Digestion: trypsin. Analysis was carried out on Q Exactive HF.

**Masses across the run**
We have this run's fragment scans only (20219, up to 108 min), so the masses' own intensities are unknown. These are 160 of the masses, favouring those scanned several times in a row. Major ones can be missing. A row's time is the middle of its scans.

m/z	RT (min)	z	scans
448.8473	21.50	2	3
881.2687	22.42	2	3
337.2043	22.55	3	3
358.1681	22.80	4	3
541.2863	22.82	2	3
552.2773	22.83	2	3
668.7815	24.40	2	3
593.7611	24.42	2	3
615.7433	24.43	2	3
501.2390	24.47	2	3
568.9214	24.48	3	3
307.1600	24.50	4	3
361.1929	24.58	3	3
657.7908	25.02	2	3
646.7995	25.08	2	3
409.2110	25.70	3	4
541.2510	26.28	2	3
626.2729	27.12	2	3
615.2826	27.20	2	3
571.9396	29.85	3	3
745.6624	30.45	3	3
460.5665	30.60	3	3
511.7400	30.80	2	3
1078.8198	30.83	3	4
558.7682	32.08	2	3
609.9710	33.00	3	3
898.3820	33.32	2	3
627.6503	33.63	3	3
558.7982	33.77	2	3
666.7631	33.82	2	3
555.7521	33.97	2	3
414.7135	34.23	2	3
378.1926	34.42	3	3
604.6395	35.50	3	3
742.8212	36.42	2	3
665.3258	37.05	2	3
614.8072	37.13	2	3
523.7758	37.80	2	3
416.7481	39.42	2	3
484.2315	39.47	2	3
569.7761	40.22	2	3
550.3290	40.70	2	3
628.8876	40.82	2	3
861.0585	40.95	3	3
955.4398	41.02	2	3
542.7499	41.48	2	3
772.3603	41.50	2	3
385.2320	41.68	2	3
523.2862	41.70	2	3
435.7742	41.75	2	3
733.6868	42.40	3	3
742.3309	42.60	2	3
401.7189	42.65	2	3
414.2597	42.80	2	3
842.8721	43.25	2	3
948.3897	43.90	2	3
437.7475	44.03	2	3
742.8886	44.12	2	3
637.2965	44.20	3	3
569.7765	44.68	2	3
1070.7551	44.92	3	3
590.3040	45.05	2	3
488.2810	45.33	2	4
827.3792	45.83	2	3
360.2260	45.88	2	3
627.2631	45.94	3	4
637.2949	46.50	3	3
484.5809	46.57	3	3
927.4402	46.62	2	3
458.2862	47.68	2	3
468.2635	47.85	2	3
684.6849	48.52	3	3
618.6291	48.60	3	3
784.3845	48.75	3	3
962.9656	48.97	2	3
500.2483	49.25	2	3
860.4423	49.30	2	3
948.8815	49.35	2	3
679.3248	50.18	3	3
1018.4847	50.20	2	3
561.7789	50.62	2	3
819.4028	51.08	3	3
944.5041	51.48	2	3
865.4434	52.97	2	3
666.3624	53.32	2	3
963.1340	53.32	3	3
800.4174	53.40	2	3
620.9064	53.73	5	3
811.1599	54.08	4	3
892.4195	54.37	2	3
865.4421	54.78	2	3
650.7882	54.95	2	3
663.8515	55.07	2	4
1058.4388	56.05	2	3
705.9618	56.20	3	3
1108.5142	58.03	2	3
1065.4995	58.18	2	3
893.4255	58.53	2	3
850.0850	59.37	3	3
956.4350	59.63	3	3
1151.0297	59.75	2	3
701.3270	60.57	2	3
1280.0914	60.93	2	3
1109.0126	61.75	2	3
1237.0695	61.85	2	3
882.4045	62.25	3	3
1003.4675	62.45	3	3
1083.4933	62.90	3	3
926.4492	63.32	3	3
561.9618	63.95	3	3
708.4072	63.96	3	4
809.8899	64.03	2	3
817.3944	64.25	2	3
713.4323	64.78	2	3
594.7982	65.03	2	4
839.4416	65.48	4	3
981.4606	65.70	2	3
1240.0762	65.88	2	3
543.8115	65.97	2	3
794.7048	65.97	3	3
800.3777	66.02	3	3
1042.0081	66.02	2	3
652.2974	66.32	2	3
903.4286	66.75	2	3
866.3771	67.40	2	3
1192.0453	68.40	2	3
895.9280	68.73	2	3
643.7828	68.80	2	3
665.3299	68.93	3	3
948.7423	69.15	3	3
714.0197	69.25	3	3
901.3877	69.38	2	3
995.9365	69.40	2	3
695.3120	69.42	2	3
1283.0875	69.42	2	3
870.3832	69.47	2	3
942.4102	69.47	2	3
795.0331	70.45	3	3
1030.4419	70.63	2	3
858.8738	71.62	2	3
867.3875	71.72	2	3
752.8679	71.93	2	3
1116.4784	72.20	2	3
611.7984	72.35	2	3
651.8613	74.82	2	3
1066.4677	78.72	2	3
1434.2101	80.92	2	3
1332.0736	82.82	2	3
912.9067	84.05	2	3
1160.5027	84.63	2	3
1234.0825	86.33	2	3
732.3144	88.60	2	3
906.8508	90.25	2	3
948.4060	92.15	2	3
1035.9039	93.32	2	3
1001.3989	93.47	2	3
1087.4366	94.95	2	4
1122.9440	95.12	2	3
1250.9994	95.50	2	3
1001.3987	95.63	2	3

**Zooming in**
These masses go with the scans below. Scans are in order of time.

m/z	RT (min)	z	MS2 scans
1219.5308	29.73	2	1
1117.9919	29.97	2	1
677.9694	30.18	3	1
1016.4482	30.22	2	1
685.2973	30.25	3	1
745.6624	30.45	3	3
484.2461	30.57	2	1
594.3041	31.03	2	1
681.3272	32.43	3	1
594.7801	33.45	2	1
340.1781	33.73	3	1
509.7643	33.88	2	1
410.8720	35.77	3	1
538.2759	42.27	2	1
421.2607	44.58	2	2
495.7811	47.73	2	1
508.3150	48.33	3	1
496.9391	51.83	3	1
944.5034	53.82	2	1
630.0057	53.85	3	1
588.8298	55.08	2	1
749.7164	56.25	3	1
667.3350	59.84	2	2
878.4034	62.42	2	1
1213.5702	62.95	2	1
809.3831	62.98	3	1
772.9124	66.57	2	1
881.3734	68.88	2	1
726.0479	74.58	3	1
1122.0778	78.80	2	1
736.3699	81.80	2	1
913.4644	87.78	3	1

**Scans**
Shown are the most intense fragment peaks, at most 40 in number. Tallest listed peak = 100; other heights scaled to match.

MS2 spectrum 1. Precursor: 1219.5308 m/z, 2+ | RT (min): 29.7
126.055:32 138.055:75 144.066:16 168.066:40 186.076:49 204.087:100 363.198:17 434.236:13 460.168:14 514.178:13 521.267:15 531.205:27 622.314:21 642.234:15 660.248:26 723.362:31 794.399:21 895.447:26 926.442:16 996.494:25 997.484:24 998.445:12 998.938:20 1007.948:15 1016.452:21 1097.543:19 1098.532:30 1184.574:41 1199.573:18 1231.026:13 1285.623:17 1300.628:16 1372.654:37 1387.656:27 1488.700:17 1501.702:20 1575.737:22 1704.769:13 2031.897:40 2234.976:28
Peak labels: y3 +TSR at 363.198; y4 +A at 434.236; y5 +S at 521.267; y6 +T at 622.314; y7 +T at 723.362; y8 +A at 794.399; y9 +T at 895.447; y10 +T at 996.494; y11 +T at 1097.543; y12 +S at 1184.574; y13 +T at 1285.623; y14 +S at 1372.654; y15 +E at 1501.702; b4 at 460.168; b5 +A at 531.205; b6 +E at 660.248; b5-NH3 at 514.178; b6-H2O at 642.234; ox HexNAc fragment at 138.055; ox HexNAc fragment at 144.066; ox HexNAc-2H2O at 168.066; ox HexNAc-H2O at 186.076; ox HexNAc at 204.087; Y0^2 at 1016.452; Y0 at 2031.897; Y1 at 2234.976
ID: TDDQAESTSTTTATTSATSR, carrying O-linked sugar of composition HexNAc2 (+406.159 Da) at an undetermined site
Chance of being right: 90%

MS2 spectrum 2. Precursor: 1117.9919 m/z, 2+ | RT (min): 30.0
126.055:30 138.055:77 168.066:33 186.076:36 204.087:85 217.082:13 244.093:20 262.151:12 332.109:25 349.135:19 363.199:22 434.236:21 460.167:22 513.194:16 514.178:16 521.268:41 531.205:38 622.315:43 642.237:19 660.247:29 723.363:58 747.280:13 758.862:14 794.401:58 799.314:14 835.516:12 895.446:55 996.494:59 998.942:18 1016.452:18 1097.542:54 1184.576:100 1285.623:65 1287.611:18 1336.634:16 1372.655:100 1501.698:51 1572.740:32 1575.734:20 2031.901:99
Peak labels: y2 +SR at 262.151; y3 +T at 363.199; y4 +A at 434.236; y5 +S at 521.268; y6 +T at 622.315; y7 +T at 723.363; y8 +A at 794.401; y9 +T at 895.446; y10 +T at 996.494; y11 +T at 1097.542; y12 +S at 1184.576; y13 +T at 1285.623; y14 +S at 1372.655; y15 +E at 1501.698; y16 +A at 1572.740; b2 +TD at 217.082; b3 +D at 332.109; b4 +Q at 460.167; b5 +A at 531.205; b6 +E at 660.247; b7 +S at 747.280; b5-H2O at 513.194; b5-NH3 at 514.178; b6-H2O at 642.237; ox HexNAc fragment at 138.055; ox HexNAc-2H2O at 168.066; ox HexNAc-H2O at 186.076; ox HexNAc at 204.087; Y0^2 at 1016.452; Y0 at 2031.901; int. DQ at 244.093
ID: TDDQAESTSTTTATTSATSR plus O-linked sugar of composition HexNAc1 (+203.079 Da), site not determined
Chance of being right: 90%

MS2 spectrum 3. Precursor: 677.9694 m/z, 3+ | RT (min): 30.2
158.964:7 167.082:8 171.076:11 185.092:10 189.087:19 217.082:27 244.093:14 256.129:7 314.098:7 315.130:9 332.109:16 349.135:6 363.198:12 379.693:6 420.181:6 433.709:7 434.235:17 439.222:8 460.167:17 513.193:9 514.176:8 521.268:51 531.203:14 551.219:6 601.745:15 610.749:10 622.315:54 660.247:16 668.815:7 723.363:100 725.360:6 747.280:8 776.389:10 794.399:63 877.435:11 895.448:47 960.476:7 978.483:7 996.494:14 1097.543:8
Peak labels: y3 +TSR at 363.198; y4 +A at 434.235; y5 +S at 521.268; y6 +T at 622.315; y7 +T at 723.363; y8 +A at 794.399; y9 +T at 895.448; y10 +T at 996.494; y11 +T at 1097.543; b2 +TD at 217.082; b3 +D at 332.109; b4 +Q at 460.167; b5 +A at 531.203; b6 +E at 660.247; b7 +S at 747.280; y8-H2O at 776.389; y9-H2O at 877.435; y9-H2O^2 at 439.222; y10-H2O at 978.483; b3-H2O at 314.098; b5-H2O at 513.193; b5-NH3 at 514.176; a2 at 189.087; int. DQ at 244.093; int. DQA at 315.130
ID: TDDQAESTSTTTATTSATSR
Chance of being right: 99%

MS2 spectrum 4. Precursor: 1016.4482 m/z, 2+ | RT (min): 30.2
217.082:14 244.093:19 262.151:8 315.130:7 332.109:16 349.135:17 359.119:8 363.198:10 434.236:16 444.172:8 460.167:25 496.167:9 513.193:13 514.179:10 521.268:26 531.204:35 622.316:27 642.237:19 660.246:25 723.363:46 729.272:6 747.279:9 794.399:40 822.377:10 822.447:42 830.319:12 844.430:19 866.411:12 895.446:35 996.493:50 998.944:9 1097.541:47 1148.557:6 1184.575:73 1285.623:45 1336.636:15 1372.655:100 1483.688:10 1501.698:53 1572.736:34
Same neutral mass as scan 3, at another charge and at about the same time. Shared peaks include that scan's y4, y5, y6, y7, y8, y9, y10 and y11.
Peak labels: y2 +SR at 262.151; y3 +T at 363.198; y4 +A at 434.236; y5 +S at 521.268; y6 +T at 622.316; y7 +T at 723.363; y8 +A at 794.399; y9 +T at 895.446; y10 +T at 996.493; y11 +T at 1097.541; y12 +S at 1184.575; y13 +T at 1285.623; y14 +S at 1372.655; y15 +E at 1501.698; y16 +A at 1572.736; b2 +TD at 217.082; b3 +D at 332.109; b4 +Q at 460.167; b5 +A at 531.204; b6 +E at 660.246; b7 +S at 747.279; y15-H2O at 1483.688; b5-H2O at 513.193; b5-NH3 at 514.179; b6-H2O at 642.237; b7-H2O at 729.272; b8-H2O at 830.319; int. DQ at 244.093; int. DQA at 315.130; int. DDQ at 359.119; int. DQAE at 444.172
ID: TDDQAESTSTTTATTSATSR
Chance of being right: 99%

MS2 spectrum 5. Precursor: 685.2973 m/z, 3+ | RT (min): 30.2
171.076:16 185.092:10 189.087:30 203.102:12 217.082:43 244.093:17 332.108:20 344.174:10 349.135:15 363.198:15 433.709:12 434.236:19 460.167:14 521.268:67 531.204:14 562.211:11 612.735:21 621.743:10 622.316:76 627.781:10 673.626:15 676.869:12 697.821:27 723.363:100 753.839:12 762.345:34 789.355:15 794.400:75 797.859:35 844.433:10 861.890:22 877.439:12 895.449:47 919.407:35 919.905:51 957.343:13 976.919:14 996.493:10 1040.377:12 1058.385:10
Against scan 3, this peptide measures about 21.98 Da heavier. The peaks in common include scan 3's y3, y4, y5, y6, y7, y8, y9 and y10.
Peak labels: y3 +TSR at 363.198; y4 +A at 434.236; y5 +S at 521.268; y6 +T at 622.316; y7 +T at 723.363; y8 +A at 794.400; y9 +T at 895.449; y10 +T at 996.493; y15^2 at 762.345; y16^2 +A at 797.859; y17^2 +Q at 861.890; y18^2 +D at 919.407; y19^2 +D at 976.919; b2 +TD at 217.082; b3 +D at 332.108; b4 +Q at 460.167; b5 +A at 531.204; b9 at 957.343; b10 +T at 1058.385; y9-H2O at 877.439; y16-NH3^2 at 789.355; b10-H2O at 1040.377; a2 at 189.087; int. TT-H2O at 185.092; int. TT at 203.102; int. DQ at 244.093; y18^2 13C at 919.905
ID: TDDQAESTSTTTATTSATSR, carrying a sodium ion in place of a proton (+21.982 Da) at an undetermined site
Chance of being right: 90%

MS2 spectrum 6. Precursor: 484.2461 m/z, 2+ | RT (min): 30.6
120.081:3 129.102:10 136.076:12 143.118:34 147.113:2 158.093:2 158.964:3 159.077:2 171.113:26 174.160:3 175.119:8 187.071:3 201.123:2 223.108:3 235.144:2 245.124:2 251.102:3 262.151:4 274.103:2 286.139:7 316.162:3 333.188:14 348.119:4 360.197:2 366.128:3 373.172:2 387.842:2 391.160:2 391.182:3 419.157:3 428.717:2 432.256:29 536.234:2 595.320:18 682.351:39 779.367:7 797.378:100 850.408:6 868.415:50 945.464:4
Peak labels: y1 +R at 175.119; y2 +S at 262.151; y3 +A at 333.188; y4 +V at 432.256; y5 +Y at 595.320; y6 +S at 682.351; y7 +N(+0.98) at 797.378; y8 +A at 868.415; b2 +VA at 171.113; b3 +N(+0.98) at 286.139; b4 +S at 373.172; b5 +Y at 536.234; y1-NH3 at 158.093; y2-NH3 at 245.124; y3-NH3 at 316.162; y7-H2O at 779.367; y8-H2O at 850.408; a2 at 143.118; int. AS at 159.077; int. AN(+0.98) at 187.071; int. SY-CO at 223.108; int. SY at 251.102; int. AN(+0.98)S at 274.103; int. N(+0.98)SY-H2O at 348.119; int. N(+0.98)SY at 366.128; immonium Y at 136.076
ID: VAN(+0.98)SYVASR
Chance of being right: 99%

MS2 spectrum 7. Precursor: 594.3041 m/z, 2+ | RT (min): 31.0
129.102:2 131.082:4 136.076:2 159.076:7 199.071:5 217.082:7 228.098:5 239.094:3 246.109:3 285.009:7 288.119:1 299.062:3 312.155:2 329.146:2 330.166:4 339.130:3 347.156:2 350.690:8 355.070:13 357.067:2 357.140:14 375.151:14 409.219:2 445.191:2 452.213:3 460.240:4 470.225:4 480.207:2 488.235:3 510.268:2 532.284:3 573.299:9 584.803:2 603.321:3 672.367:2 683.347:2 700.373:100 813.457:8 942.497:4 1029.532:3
Peak labels: y5 at 532.284; y6 +A at 603.321; y7 +P at 700.373; y7^2 at 350.690; y8 +I at 813.457; y9 +E at 942.497; y10 +S at 1029.532; b2 +SA at 159.076; b3 +S at 246.109; b4 +E at 375.151; b5 +I at 488.235; y7-NH3 at 683.347; b3-H2O at 228.098; b4-H2O at 357.140; b5-H2O at 470.225; a2 at 131.082; a4 at 347.156; a5 at 460.240; int. SE-H2O at 199.071; int. SE at 217.082; int. ASE at 288.119; int. SEI-H2O at 312.155; int. SEI at 330.166
ID: SASEIPANTAAR
Chance of being right: 99%

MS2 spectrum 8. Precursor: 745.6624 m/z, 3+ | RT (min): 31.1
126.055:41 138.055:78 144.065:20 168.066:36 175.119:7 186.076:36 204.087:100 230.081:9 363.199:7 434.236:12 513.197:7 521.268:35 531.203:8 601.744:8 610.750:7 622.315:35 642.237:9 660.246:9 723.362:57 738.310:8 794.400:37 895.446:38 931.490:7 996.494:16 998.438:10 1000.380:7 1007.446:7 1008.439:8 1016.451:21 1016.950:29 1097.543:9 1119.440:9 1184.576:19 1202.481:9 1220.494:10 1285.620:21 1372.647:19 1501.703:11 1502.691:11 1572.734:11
Peak labels: y1 +R at 175.119; y3 +TS at 363.199; y4 +A at 434.236; y5 +S at 521.268; y6 +T at 622.315; y7 +T at 723.362; y8 +A at 794.400; y9 +T at 895.446; y10 +T at 996.494; y11 +T at 1097.543; y12 +S at 1184.576; y13 +T at 1285.620; y14 +S at 1372.647; y15 +E at 1501.703; y16 +A at 1572.734; b5 at 531.203; b6 +E at 660.246; b5-H2O at 513.197; b6-H2O at 642.237; b11-H2O at 1119.440; b12-H2O at 1220.494; ox HexNAc fragment at 138.055; ox HexNAc fragment at 144.065; ox HexNAc-2H2O at 168.066; ox HexNAc-H2O at 186.076; ox HexNAc at 204.087; Y0^2 at 1016.451; Y0^2 13C at 1016.950
ID: TDDQAESTSTTTATTSATSR and O-linked sugar of composition HexNAc1 (+203.079 Da), position not fixed by the fragments
Chance of being right: 90%

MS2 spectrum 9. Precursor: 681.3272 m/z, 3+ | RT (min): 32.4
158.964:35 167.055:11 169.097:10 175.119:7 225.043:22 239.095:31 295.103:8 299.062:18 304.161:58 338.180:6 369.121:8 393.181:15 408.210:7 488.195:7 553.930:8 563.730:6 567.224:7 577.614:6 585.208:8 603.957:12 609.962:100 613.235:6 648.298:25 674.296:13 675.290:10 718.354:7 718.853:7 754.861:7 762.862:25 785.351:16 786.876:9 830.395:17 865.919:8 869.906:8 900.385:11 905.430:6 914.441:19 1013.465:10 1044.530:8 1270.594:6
Peak labels: y1 +R at 175.119; y2 +E at 304.161; y6 at 648.298; y7 +H at 785.351; y7^2 at 393.181; y8 +D at 900.385; y9 +I at 1013.465; y13^2 at 718.354; y14^2 +H at 786.876; y15^2 +S at 830.395; y16^2 +A at 865.919; y16^3 at 577.614; y17^2 +P at 914.441; y17^3 at 609.962; b17^2 at 869.906; y17-H2O^2 at 905.430; y13^2 13C at 718.853
ID: VDPASHSVHVIDHATGDER
Chance of being right: 99%

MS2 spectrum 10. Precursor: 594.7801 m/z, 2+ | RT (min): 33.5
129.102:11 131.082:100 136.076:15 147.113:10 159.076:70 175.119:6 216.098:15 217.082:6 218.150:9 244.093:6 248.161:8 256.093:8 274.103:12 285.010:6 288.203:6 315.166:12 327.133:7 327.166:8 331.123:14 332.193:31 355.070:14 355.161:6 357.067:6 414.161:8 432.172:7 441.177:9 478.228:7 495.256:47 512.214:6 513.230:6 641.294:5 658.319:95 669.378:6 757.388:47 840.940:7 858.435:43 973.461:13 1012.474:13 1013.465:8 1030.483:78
Peak labels: y1 +K at 147.113; y2 +A at 218.150; y3 +N at 332.193; y4 +Y at 495.256; y5 +Y at 658.319; y6 +V at 757.388; y7 +T at 858.435; y8 +D at 973.461; y9 +G at 1030.483; b2 +SA at 159.076; b3 +G at 216.098; b4 +D at 331.123; b5 +T at 432.172; y1-H2O at 129.102; y3-NH3 at 315.166; y4-NH3 at 478.228; y5-NH3 at 641.294; y9-H2O at 1012.474; y9-NH3 at 1013.465; b5-H2O at 414.161; b6-H2O at 513.230; a2 at 131.082; int. DT at 217.082; int. AGD at 244.093; int. GDT-H2O at 256.093; int. GDT at 274.103; int. YY at 327.133; int. YYN at 441.177; int. YYNA at 512.214; immonium Y at 136.076
ID: SAGDTVYYNAK
Chance of being right: 99%

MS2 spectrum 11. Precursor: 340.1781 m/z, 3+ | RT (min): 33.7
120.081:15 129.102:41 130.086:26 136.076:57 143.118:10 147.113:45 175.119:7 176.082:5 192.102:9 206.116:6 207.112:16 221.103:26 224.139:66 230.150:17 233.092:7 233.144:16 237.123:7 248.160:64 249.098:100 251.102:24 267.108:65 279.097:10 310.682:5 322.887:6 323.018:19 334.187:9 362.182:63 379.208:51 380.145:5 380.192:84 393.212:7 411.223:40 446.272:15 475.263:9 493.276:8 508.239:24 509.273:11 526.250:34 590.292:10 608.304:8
Peak labels: y1 +K at 147.113; y2 +T at 248.160; y3 +Y at 411.223; y3^2 at 206.116; y4 +D at 526.250; b2 +EH at 267.108; b3 +L at 380.192; b4 +I at 493.276; b5 +D at 608.304; y1-H2O at 129.102; y1-NH3 at 130.086; y2-H2O at 230.150; y3-H2O at 393.212; y4-H2O at 508.239; b2-H2O at 249.098; b3-H2O at 362.182; b4-H2O at 475.263; b5-H2O at 590.292; int. DY-CO at 251.102; int. DY at 279.097; int. DYT at 380.145; immonium Y at 136.076
ID: EHLIDYTK
Chance of being right: 99%

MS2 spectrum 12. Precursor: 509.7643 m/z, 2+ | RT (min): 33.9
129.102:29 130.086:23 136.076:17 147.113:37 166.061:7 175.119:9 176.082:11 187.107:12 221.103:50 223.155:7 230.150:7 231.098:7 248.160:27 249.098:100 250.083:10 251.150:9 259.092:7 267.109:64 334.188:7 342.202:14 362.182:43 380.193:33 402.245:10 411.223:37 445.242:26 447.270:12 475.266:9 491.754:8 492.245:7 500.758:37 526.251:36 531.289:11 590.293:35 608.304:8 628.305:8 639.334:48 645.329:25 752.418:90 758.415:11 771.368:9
The same neutral mass as scan 11, at another charge and at about the same time. Shared peaks include scan 11's b2, b3, b5, y1, y2, y3 and y4.
Peak labels: y1 +K at 147.113; y2 +T at 248.160; y3 +Y at 411.223; y4 +D at 526.251; y5 +I at 639.334; y6 +L at 752.418; y7^2 +H at 445.242; b2 +EH at 267.109; b3 +L at 380.193; b5 +ID at 608.304; b6 +Y at 771.368; y1-H2O at 129.102; y1-NH3 at 130.086; y2-H2O at 230.150; b2-H2O at 249.098; b3-H2O at 362.182; b4-H2O at 475.266; b5-H2O at 590.293; prec-H2O^2 at 500.758; int. HL-CO at 223.155; int. HL at 251.150; int. LID at 342.202; immonium Y at 136.076
ID: EHLIDYTK
Chance of being right: 99%

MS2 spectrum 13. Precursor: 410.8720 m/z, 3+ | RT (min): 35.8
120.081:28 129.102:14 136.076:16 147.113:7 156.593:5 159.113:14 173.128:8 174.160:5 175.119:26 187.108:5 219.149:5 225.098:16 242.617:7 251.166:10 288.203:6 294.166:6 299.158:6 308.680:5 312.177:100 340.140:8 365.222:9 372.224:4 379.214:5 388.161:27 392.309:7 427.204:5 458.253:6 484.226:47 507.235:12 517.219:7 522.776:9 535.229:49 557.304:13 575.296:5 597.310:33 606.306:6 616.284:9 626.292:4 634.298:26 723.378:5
Peak labels: y1 +R at 175.119; y2 +H at 312.177; y2^2 at 156.593; y3 +D at 427.204; y4 +G at 484.226; y4^2 at 242.617; y5 +L at 597.310; y5^2 at 299.158; b2 +HS at 225.098; b3 +Y at 388.161; b4 +F at 535.229; b5 +V at 634.298; y2-H2O at 294.166; b4-H2O at 517.219; b5-H2O at 616.284; a4 at 507.235; a5 at 606.306; immonium F at 120.081; immonium Y at 136.076
ID: HSYFVLGDHR
Chance of being right: 99%

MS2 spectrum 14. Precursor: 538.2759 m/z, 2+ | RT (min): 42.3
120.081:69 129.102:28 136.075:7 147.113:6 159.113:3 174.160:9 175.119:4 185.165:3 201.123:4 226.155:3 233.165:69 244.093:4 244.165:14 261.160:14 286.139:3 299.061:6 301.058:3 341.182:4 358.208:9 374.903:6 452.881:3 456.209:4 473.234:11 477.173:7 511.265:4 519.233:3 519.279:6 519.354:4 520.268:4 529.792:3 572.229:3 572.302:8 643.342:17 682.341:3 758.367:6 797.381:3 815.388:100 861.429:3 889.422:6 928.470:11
Peak labels: y1 +K at 147.113; y2 +P at 244.165; y3 +N at 358.208; y4 +D at 473.234; y5 +V at 572.302; y6 +A at 643.342; y7 +D at 758.367; y8 +G at 815.388; y9 +L at 928.470; b2 +FL at 261.160; y1-H2O at 129.102; y2-H2O at 226.155; y3-NH3 at 341.182; y4-NH3 at 456.209; y8-H2O at 797.381; a2 at 233.165; int. GDA at 244.093; int. LGD at 286.139; immonium F at 120.081
ID: FLGDAVDNPK
Chance of being right: 99%

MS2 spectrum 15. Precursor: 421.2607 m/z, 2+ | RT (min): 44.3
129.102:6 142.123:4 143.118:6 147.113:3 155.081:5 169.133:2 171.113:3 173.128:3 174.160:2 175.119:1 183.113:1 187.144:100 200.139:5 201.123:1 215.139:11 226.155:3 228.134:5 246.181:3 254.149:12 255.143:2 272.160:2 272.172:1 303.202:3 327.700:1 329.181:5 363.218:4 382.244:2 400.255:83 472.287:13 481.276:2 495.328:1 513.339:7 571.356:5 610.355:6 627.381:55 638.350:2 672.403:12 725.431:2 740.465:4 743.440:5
Peak labels: y1 +K at 147.113; y2 +V at 246.181; y3 +G at 303.202; y4 +P at 400.255; y5 +I at 513.339; y6 +N at 627.381; y7 +I at 740.465; b2 +TI at 215.139; b3 +N at 329.181; y1-H2O at 129.102; y4-H2O at 382.244; y6-NH3 at 610.355; a2 at 187.144; int. PG at 155.081; int. IN-CO at 200.139; int. IN at 228.134; int. PGV at 254.149
ID: TINIPGVK
Chance of being right: 99%
Likely also present: VATVSLPR, charge 2, m/z 421.76; its peaks: b2 at 171.113; y1 at 175.119; b3 at 272.160; y2 at 272.172; y4 at 472.287; y5 at 571.356; y6 at 672.403; y7 at 743.440

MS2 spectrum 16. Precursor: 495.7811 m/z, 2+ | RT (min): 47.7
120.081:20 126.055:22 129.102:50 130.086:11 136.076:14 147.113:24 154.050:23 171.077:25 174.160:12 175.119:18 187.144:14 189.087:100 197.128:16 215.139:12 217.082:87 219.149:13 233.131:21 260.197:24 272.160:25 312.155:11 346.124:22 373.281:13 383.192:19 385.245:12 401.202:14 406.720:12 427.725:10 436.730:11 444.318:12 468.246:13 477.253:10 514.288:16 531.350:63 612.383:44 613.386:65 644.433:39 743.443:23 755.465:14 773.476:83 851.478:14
Peak labels: y1 +K at 147.113; y2 +I at 260.197; y3 +L at 373.281; y4 +A at 444.318; y5 +S at 531.350; y6 +I at 644.433; y7 +E at 773.476; b2 +SE at 217.082; b3 +E at 346.124; y1-H2O at 129.102; y1-NH3 at 130.086; y7-H2O at 755.465; a2 at 189.087; int. ISA at 272.160; int. ISAL at 385.245; int. EISA at 401.202
ID: SEEISALIK with an M+1 precursor
Chance of being right: 99%

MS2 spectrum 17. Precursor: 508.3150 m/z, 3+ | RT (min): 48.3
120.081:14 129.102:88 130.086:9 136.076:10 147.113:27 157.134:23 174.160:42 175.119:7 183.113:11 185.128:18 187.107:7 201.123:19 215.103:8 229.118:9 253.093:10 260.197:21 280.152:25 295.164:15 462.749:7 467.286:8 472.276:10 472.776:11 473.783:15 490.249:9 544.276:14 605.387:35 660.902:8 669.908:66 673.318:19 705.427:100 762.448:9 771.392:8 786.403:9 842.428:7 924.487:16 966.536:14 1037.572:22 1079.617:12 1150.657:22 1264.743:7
Peak labels: y1 +K at 147.113; y2 +L at 260.197; y11^2 at 605.387; y12^2 +E at 669.908; y13^2 +A at 705.427; b2 +IA at 185.128; b10 at 1037.572; b11 +I at 1150.657; y1-H2O at 129.102; y1-NH3 at 130.086; y12-H2O^2 at 660.902; a2 at 157.134; int. VS at 187.107; int. EV-CO at 201.123; int. EV at 229.118
ID: IAEVRPQVSGIILK
Chance of being right: 99%

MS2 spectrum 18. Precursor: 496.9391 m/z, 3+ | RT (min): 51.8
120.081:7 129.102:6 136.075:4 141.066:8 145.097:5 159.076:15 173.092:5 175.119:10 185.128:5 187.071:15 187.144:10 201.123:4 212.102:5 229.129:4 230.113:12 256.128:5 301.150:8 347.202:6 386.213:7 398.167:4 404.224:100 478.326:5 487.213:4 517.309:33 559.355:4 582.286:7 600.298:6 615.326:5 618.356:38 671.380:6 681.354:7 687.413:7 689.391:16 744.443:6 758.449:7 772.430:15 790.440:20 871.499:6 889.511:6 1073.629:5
Peak labels: y1 +R at 175.119; y3 +TA at 347.202; y4 +G at 404.224; y5 +L at 517.309; y6 +T at 618.356; y7 +A at 689.391; y8 +T at 790.440; y9 +V at 889.511; y11 +AL at 1073.629; b2 +GE at 187.071; b5 +TQA at 487.213; b6 +L at 600.298; y2-NH3 at 229.129; y4-H2O at 386.213; y7-H2O at 671.380; y8-H2O at 772.430; y9-H2O at 871.499; b4-H2O at 398.167; b6-H2O at 582.286; b7-H2O at 681.354; a2 at 159.076; int. TA-CO at 145.097; int. TA at 173.092; int. AL at 185.128; int. VT at 201.123; int. TQ-H2O at 212.102; int. TQ at 230.113; int. TQA at 301.150
ID: GETQALVTATLGTAR
Chance of being right: 99%

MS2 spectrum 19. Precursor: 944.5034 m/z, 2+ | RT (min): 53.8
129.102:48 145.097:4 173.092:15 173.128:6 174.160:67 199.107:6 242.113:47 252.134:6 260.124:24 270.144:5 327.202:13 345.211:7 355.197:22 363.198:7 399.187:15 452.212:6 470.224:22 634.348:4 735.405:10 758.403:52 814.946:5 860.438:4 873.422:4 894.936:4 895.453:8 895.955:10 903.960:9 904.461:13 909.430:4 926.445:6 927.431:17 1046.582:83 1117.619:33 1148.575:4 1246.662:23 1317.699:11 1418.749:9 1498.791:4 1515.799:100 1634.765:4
Peak labels: y3 +TSR at 363.198; y6 +TAV at 634.348; y7 +T at 735.405; y10 +PTI at 1046.582; y11 +A at 1117.619; y12 +E at 1246.662; y13 +A at 1317.699; y14 +T at 1418.749; y15 +P at 1515.799; y15^2 at 758.403; y16^2 +I at 814.946; b2 +TA at 173.092; b3 +S at 260.124; b3-H2O at 242.113; b4-H2O at 355.197; a2 at 145.097; int. PT at 199.107; int. PTA-H2O at 252.134; int. PTA at 270.144; int. PTAE at 399.187; int. PTAEA at 470.224
ID: TASIPTAEAPTITTAVTSR
Chance of being right: 99%

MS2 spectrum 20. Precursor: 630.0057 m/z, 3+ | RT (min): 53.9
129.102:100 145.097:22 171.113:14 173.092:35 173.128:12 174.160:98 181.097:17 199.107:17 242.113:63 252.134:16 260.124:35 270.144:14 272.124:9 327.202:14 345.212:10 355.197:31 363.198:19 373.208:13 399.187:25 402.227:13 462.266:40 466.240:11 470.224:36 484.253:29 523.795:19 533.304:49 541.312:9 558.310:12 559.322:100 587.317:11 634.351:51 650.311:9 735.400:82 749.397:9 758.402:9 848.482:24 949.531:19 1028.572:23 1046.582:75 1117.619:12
Same neutral mass as scan 19, at another charge and at about the same time. Recurring here: that scan's b2, b3, y3, y6, y7, y10, y11 and y15^2.
Peak labels: y3 +TSR at 363.198; y4 +V at 462.266; y5 +A at 533.304; y6 +T at 634.351; y7 +T at 735.400; y8 +I at 848.482; y9 +T at 949.531; y10 +P at 1046.582; y10^2 at 523.795; y11 +A at 1117.619; y15^2 at 758.402; b2 +TA at 173.092; b3 +S at 260.124; b4 +I at 373.208; y10-H2O at 1028.572; y15-H2O^2 at 749.397; b3-H2O at 242.113; b4-H2O at 355.197; a2 at 145.097; a4 at 345.212; int. AV at 171.113; int. PT-H2O at 181.097; int. PT at 199.107; int. PTA-H2O at 252.134; int. PTA at 270.144; int. AEA at 272.124; int. PTAE at 399.187; int. PTAEA at 470.224
ID: TASIPTAEAPTITTAVTSR
Chance of being right: 99%

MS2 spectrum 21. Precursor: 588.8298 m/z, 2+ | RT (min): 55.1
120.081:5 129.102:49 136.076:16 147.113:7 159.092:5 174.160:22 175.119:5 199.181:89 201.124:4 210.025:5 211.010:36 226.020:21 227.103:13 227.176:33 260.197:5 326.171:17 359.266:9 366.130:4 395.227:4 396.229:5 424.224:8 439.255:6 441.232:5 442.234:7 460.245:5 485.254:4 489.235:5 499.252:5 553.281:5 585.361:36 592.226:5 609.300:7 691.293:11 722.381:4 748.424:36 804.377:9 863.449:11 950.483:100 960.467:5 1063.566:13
Peak labels: y1 +K at 147.113; y2 +L at 260.197; y3 +V at 359.266; y5 +PE at 585.361; y6 +Y at 748.424; y7 +D at 863.449; y8 +S at 950.483; y9 +L at 1063.566; b2 +LL at 227.176; y1-H2O at 129.102; a2 at 199.181; int. LS at 201.124; int. PE at 227.103; int. PEV at 326.171; int. SDY at 366.130; int. PEVL at 439.255; int. YPEV at 489.235; immonium Y at 136.076
ID: LLSDYPEVLK
Chance of being right: 99%

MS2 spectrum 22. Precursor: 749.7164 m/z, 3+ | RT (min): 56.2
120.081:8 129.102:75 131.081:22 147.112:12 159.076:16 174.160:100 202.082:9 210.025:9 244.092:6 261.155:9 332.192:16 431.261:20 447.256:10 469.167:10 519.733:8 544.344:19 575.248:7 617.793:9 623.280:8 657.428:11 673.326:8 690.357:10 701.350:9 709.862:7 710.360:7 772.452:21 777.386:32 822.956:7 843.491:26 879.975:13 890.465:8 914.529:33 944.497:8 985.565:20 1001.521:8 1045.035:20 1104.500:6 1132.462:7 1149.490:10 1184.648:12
Peak labels: y1 +K at 147.112; y2 +N at 261.155; y2^2 at 131.081; y3 +A at 332.192; y4 +V at 431.261; y5 +I at 544.344; y6 +I at 657.428; y7 +D at 772.452; y8 +A at 843.491; y9 +A at 914.529; y10 +A at 985.565; y15^2 at 822.956; y16^2 +N at 879.975; y17^2 +E at 944.497; y18^2 +N at 1001.521; y19^2 +S at 1045.035; b2 +SA at 159.076; b10 at 1149.490; b10^2 at 575.248; y1-H2O at 129.102; b10-NH3 at 1132.462; b11-NH3^2 at 623.280; int. SN at 202.082; int. NE at 244.092; immonium F at 120.081
ID: SASNENFRDQLAAADIIVANK
Chance of being right: 99%

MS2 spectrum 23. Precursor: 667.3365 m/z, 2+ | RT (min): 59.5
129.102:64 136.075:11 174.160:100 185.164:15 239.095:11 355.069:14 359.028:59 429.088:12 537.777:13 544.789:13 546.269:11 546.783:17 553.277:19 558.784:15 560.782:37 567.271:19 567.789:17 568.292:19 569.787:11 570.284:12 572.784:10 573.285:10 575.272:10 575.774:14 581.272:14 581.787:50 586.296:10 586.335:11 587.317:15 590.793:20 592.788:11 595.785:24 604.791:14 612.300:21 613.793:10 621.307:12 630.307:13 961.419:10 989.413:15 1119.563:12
Peak labels: none made
ID: none found

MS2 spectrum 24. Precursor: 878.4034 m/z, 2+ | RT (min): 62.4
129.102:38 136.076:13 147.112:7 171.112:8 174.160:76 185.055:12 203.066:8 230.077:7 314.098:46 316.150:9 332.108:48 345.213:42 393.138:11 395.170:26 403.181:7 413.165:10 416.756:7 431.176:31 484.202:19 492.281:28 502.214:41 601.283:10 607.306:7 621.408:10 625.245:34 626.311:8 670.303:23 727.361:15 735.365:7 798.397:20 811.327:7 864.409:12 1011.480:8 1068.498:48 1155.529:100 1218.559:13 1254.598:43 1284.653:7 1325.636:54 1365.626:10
Peak labels: y1 +K at 147.112; y3 +PT at 345.213; y4 +F at 492.281; y5 +D at 607.306; y6 +Q at 735.365; y7 +E at 864.409; y8 +F at 1011.480; y9 +G at 1068.498; y10 +S at 1155.529; y11 +V at 1254.598; y12 +A at 1325.636; b2 +DS at 203.066; b3 +E at 332.108; b4 +V at 431.176; b5 +A at 502.214; b6 +V at 601.283; y1-H2O at 129.102; b2-H2O at 185.055; b3-H2O at 314.098; b4-H2O at 413.165; b5-H2O at 484.202; b7-H2O at 670.303; a4 at 403.181; int. VA at 171.112; int. SEV at 316.150
ID: DSEVAVSGFEQDFPTK
Chance of being right: 99%

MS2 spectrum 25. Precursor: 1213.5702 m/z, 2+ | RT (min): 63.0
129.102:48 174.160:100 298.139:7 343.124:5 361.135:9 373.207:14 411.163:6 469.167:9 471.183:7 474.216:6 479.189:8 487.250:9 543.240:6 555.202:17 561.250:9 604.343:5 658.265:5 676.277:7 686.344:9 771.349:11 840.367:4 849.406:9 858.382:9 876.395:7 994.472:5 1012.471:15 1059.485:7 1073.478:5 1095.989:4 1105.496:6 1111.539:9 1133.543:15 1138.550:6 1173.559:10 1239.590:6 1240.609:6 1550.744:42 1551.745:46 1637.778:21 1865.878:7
Peak labels: y3 +PEK at 373.207; y4 +N at 487.250; y6 +QA at 686.344; y7 +Y at 849.406; y8 +Y at 1012.471; y9 +V at 1111.539; y10 +Q at 1239.590; y13 +PDV at 1550.744; y14 +S at 1637.778; y16 +DL at 1865.878; b6 at 561.250; b7 +D at 676.277; b9 +LS at 876.395; y1-H2O at 129.102; b3-H2O at 298.139; b6-H2O at 543.240; b7-H2O at 658.265; b8-H2O at 771.349; b9-H2O at 858.382; int. SGTD at 361.135; y13 13C at 1551.745
ID: DTVSGTDLSPDVQVYYQANPEK
Chance of being right: 99%

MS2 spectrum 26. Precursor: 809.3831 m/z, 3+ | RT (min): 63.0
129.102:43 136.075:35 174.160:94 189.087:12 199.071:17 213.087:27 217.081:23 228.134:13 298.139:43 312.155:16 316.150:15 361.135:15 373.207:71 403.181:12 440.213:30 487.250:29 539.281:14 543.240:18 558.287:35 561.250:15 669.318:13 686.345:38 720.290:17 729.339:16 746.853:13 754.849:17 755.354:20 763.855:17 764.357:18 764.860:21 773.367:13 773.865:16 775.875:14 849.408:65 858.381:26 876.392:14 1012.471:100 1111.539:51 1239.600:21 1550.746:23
The same neutral mass as scan 25, in a different charge state and at about the same time. Recurring here: that scan's y3, y4, y6, y7, y8, y9, y10 and y13.
Peak labels: y3 +PEK at 373.207; y4 +N at 487.250; y5 +A at 558.287; y6 +Q at 686.345; y7 +Y at 849.408; y8 +Y at 1012.471; y9 +V at 1111.539; y10 +Q at 1239.600; y13 +PDV at 1550.746; y13^2 at 775.875; b2 +DT at 217.081; b3 +V at 316.150; b4 +S at 403.181; b6 +GT at 561.250; b9 +DLS at 876.392; y1-H2O at 129.102; y6-NH3 at 669.318; b2-H2O at 199.071; b3-H2O at 298.139; b6-H2O at 543.240; b9-H2O at 858.381; a2 at 189.087; int. PD at 213.087; int. VQ at 228.134; int. PDV at 312.155; int. SGTD at 361.135; int. PDVQ at 440.213; int. PDVQV at 539.281; immonium Y at 136.075
ID: DTVSGTDLSPDVQVYYQANPEK
Chance of being right: 99%

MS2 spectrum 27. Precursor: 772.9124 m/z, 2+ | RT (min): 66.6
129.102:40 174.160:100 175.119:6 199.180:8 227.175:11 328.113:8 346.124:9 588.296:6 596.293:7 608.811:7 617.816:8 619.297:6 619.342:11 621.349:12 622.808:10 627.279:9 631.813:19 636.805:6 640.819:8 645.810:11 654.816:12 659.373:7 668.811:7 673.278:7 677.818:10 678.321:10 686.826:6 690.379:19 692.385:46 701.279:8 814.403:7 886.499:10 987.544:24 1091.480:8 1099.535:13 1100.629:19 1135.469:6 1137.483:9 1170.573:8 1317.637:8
Peak labels: y1 +R at 175.119; y5 at 659.373; y7 +NL at 886.499; y8 +T at 987.544; y9 +L at 1100.629; b3 +ESE at 346.124; b3-H2O at 328.113
ID: ESEVLTNLEILER
Chance of being right: 99%

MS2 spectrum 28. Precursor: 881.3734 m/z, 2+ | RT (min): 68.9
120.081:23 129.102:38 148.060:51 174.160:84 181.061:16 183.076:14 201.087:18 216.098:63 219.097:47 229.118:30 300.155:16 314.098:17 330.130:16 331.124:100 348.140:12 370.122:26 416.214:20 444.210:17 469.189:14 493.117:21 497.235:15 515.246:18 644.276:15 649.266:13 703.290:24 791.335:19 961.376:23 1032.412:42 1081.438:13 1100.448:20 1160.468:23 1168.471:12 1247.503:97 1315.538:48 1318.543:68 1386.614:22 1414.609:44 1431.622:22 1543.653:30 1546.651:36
Peak labels: y1 +E at 148.060; y2 +A at 219.097; y3 +E(+21.98) at 370.122; y4 +V at 469.189; y6 +SF at 703.290; y8 +EE at 961.376; y9 +A at 1032.412; y10 +Q at 1160.468; y11 +S at 1247.503; y12 +A at 1318.543; y13 +L at 1431.622; y14 +D at 1546.651; b2 +SQ at 216.098; b3 +D at 331.124; b4 +L at 444.210; b5 +A at 515.246; b14 at 1543.653; y2-H2O at 201.087; y13-NH3 at 1414.609; b3-NH3 at 314.098; b5-H2O at 497.235; a4 at 416.214; int. DL at 229.118; int. DLA at 300.155; int. AEE at 330.130; immonium F at 120.081
ID: SQDLASQAEESFVEAE and a sodium ion in place of a proton (+21.982 Da), position not fixed by the fragments
Chance of being right: 90%

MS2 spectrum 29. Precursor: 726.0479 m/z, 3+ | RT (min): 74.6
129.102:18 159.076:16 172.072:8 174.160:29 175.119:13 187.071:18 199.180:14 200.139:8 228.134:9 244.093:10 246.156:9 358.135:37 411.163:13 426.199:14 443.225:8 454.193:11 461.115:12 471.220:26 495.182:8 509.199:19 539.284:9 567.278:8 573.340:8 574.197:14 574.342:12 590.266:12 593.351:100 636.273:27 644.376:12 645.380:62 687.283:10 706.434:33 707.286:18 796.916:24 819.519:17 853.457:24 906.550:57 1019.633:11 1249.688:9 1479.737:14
Peak labels: y1 +R at 175.119; y2 +A at 246.156; y5 +PLH at 593.351; y6 +L at 706.434; y7 +L at 819.519; y8 +S at 906.550; y9 +I at 1019.633; y11 +DD at 1249.688; y13 +DD at 1479.737; y14^2 +I at 796.916; y15^2 +I at 853.457; b2 +DA at 187.071; b3 +G at 244.093; b4 +N at 358.135; b5 +I at 471.220; b5-NH3 at 454.193; b6-NH3 at 567.278; a2 at 159.076; a5 at 443.225; int. GN at 172.072; int. NI-CO at 200.139; int. NI at 228.134; int. DDDD at 461.115
ID: DAGNIIIDDDDISLLPLHAR
Chance of being right: 99%

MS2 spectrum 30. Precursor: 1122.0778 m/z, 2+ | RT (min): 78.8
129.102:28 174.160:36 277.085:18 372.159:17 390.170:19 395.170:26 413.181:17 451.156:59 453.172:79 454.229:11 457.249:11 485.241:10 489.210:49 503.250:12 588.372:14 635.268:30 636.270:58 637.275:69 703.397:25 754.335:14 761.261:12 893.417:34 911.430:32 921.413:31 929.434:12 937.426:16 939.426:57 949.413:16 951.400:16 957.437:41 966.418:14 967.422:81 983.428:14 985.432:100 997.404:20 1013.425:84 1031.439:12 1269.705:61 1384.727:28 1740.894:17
Peak labels: y6 at 588.372; y7 +N(+0.98) at 703.397; y12 at 1269.705; y13 +D at 1384.727; y17 at 1740.894; b2 +EM(+15.99) at 277.085; b3 +L at 390.170; b4 +I at 503.250; y1-H2O at 129.102; b3-H2O at 372.159; b4-H2O at 485.241
ID: EM(+15.99)LIADGIDPNELLN(+0.98)SLAAVK
Chance of being right: 90%

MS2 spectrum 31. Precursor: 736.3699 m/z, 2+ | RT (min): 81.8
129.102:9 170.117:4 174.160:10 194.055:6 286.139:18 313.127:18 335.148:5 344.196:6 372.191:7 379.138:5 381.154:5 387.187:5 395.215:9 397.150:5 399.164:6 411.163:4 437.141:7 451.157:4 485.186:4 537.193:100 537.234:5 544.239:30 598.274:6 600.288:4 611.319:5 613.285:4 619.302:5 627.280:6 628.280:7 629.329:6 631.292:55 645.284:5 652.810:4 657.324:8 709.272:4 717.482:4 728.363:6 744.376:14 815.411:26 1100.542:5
Peak labels: y5 at 631.292; y6 +L at 744.376; y7 +A at 815.411; y10 +DGL at 1100.542; b3 +(-17.03)-QFI at 372.191; b5 +DG at 544.239; b6 +L at 657.324; b7 +A at 728.363; y1-H2O at 129.102; y3-H2O at 387.187; y5-H2O at 613.285; a3 at 344.196; a6 at 629.329; int. IDG at 286.139; int. PEEE at 485.186
ID: (-17.03)-QFIDGLALPEEEK
Chance of being right: 90%

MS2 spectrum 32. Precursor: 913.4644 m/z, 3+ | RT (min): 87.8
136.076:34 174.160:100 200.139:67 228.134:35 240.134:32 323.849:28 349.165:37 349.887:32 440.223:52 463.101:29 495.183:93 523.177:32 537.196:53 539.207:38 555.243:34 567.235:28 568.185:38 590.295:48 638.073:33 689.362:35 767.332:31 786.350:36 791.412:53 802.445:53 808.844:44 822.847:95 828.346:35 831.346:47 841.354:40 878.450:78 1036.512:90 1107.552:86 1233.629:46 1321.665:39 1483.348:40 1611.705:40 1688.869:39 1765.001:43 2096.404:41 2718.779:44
Peak labels: y7 at 791.412; y8 +S at 878.450; y10 +SA at 1036.512; y11 +A at 1107.552; y13 +TL at 1321.665; b2 +NI at 228.134; b5 +YAQ at 590.295; b6 +V at 689.362; b7 +I at 802.445; y17-NH3 at 1688.869; a2 at 200.139; immonium Y at 136.076
ID: NIYAQVIDDVEGVTLASASTLDSEVK with an M+1 precursor
Chance of being right: 90%

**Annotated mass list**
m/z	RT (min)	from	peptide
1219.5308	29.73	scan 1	TDDQAESTSTTTATTSATSR, carrying O-linked sugar of composition HexNAc2 (+406.159 Da) at an undetermined site
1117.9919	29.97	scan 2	TDDQAESTSTTTATTSATSR with O-linked sugar of composition HexNAc1 (+203.079 Da); the site is not settled
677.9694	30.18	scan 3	TDDQAESTSTTTATTSATSR
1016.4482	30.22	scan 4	TDDQAESTSTTTATTSATSR
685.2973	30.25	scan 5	TDDQAESTSTTTATTSATSR with a sodium ion in place of a proton (+21.982 Da); the site is not settled
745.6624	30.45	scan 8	TDDQAESTSTTTATTSATSR plus O-linked sugar of composition HexNAc1 (+203.079 Da), site not determined
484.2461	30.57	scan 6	VAN(+0.98)SYVASR
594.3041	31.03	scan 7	SASEIPANTAAR
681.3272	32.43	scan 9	VDPASHSVHVIDHATGDER
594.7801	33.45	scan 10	SAGDTVYYNAK
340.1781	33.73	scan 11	EHLIDYTK
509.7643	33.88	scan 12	EHLIDYTK
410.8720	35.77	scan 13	HSYFVLGDHR
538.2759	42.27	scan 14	FLGDAVDNPK
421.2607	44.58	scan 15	TINIPGVK
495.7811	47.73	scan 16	SEEISALIK with an M+1 precursor
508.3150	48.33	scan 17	IAEVRPQVSGIILK
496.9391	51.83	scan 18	GETQALVTATLGTAR
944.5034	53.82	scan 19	TASIPTAEAPTITTAVTSR
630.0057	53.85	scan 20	TASIPTAEAPTITTAVTSR
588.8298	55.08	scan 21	LLSDYPEVLK
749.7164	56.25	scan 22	SASNENFRDQLAAADIIVANK
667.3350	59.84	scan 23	unassigned
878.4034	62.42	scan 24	DSEVAVSGFEQDFPTK
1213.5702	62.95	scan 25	DTVSGTDLSPDVQVYYQANPEK
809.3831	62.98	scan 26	DTVSGTDLSPDVQVYYQANPEK
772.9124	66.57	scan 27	ESEVLTNLEILER
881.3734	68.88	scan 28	SQDLASQAEESFVEAE, carrying a sodium ion in place of a proton (+21.982 Da) at an undetermined site
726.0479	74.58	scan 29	DAGNIIIDDDDISLLPLHAR
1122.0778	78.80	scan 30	EM(+15.99)LIADGIDPNELLN(+0.98)SLAAVK
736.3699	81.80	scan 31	(-17.03)-QFIDGLALPEEEK
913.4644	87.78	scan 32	NIYAQVIDDVEGVTLASASTLDSEVK with an M+1 precursor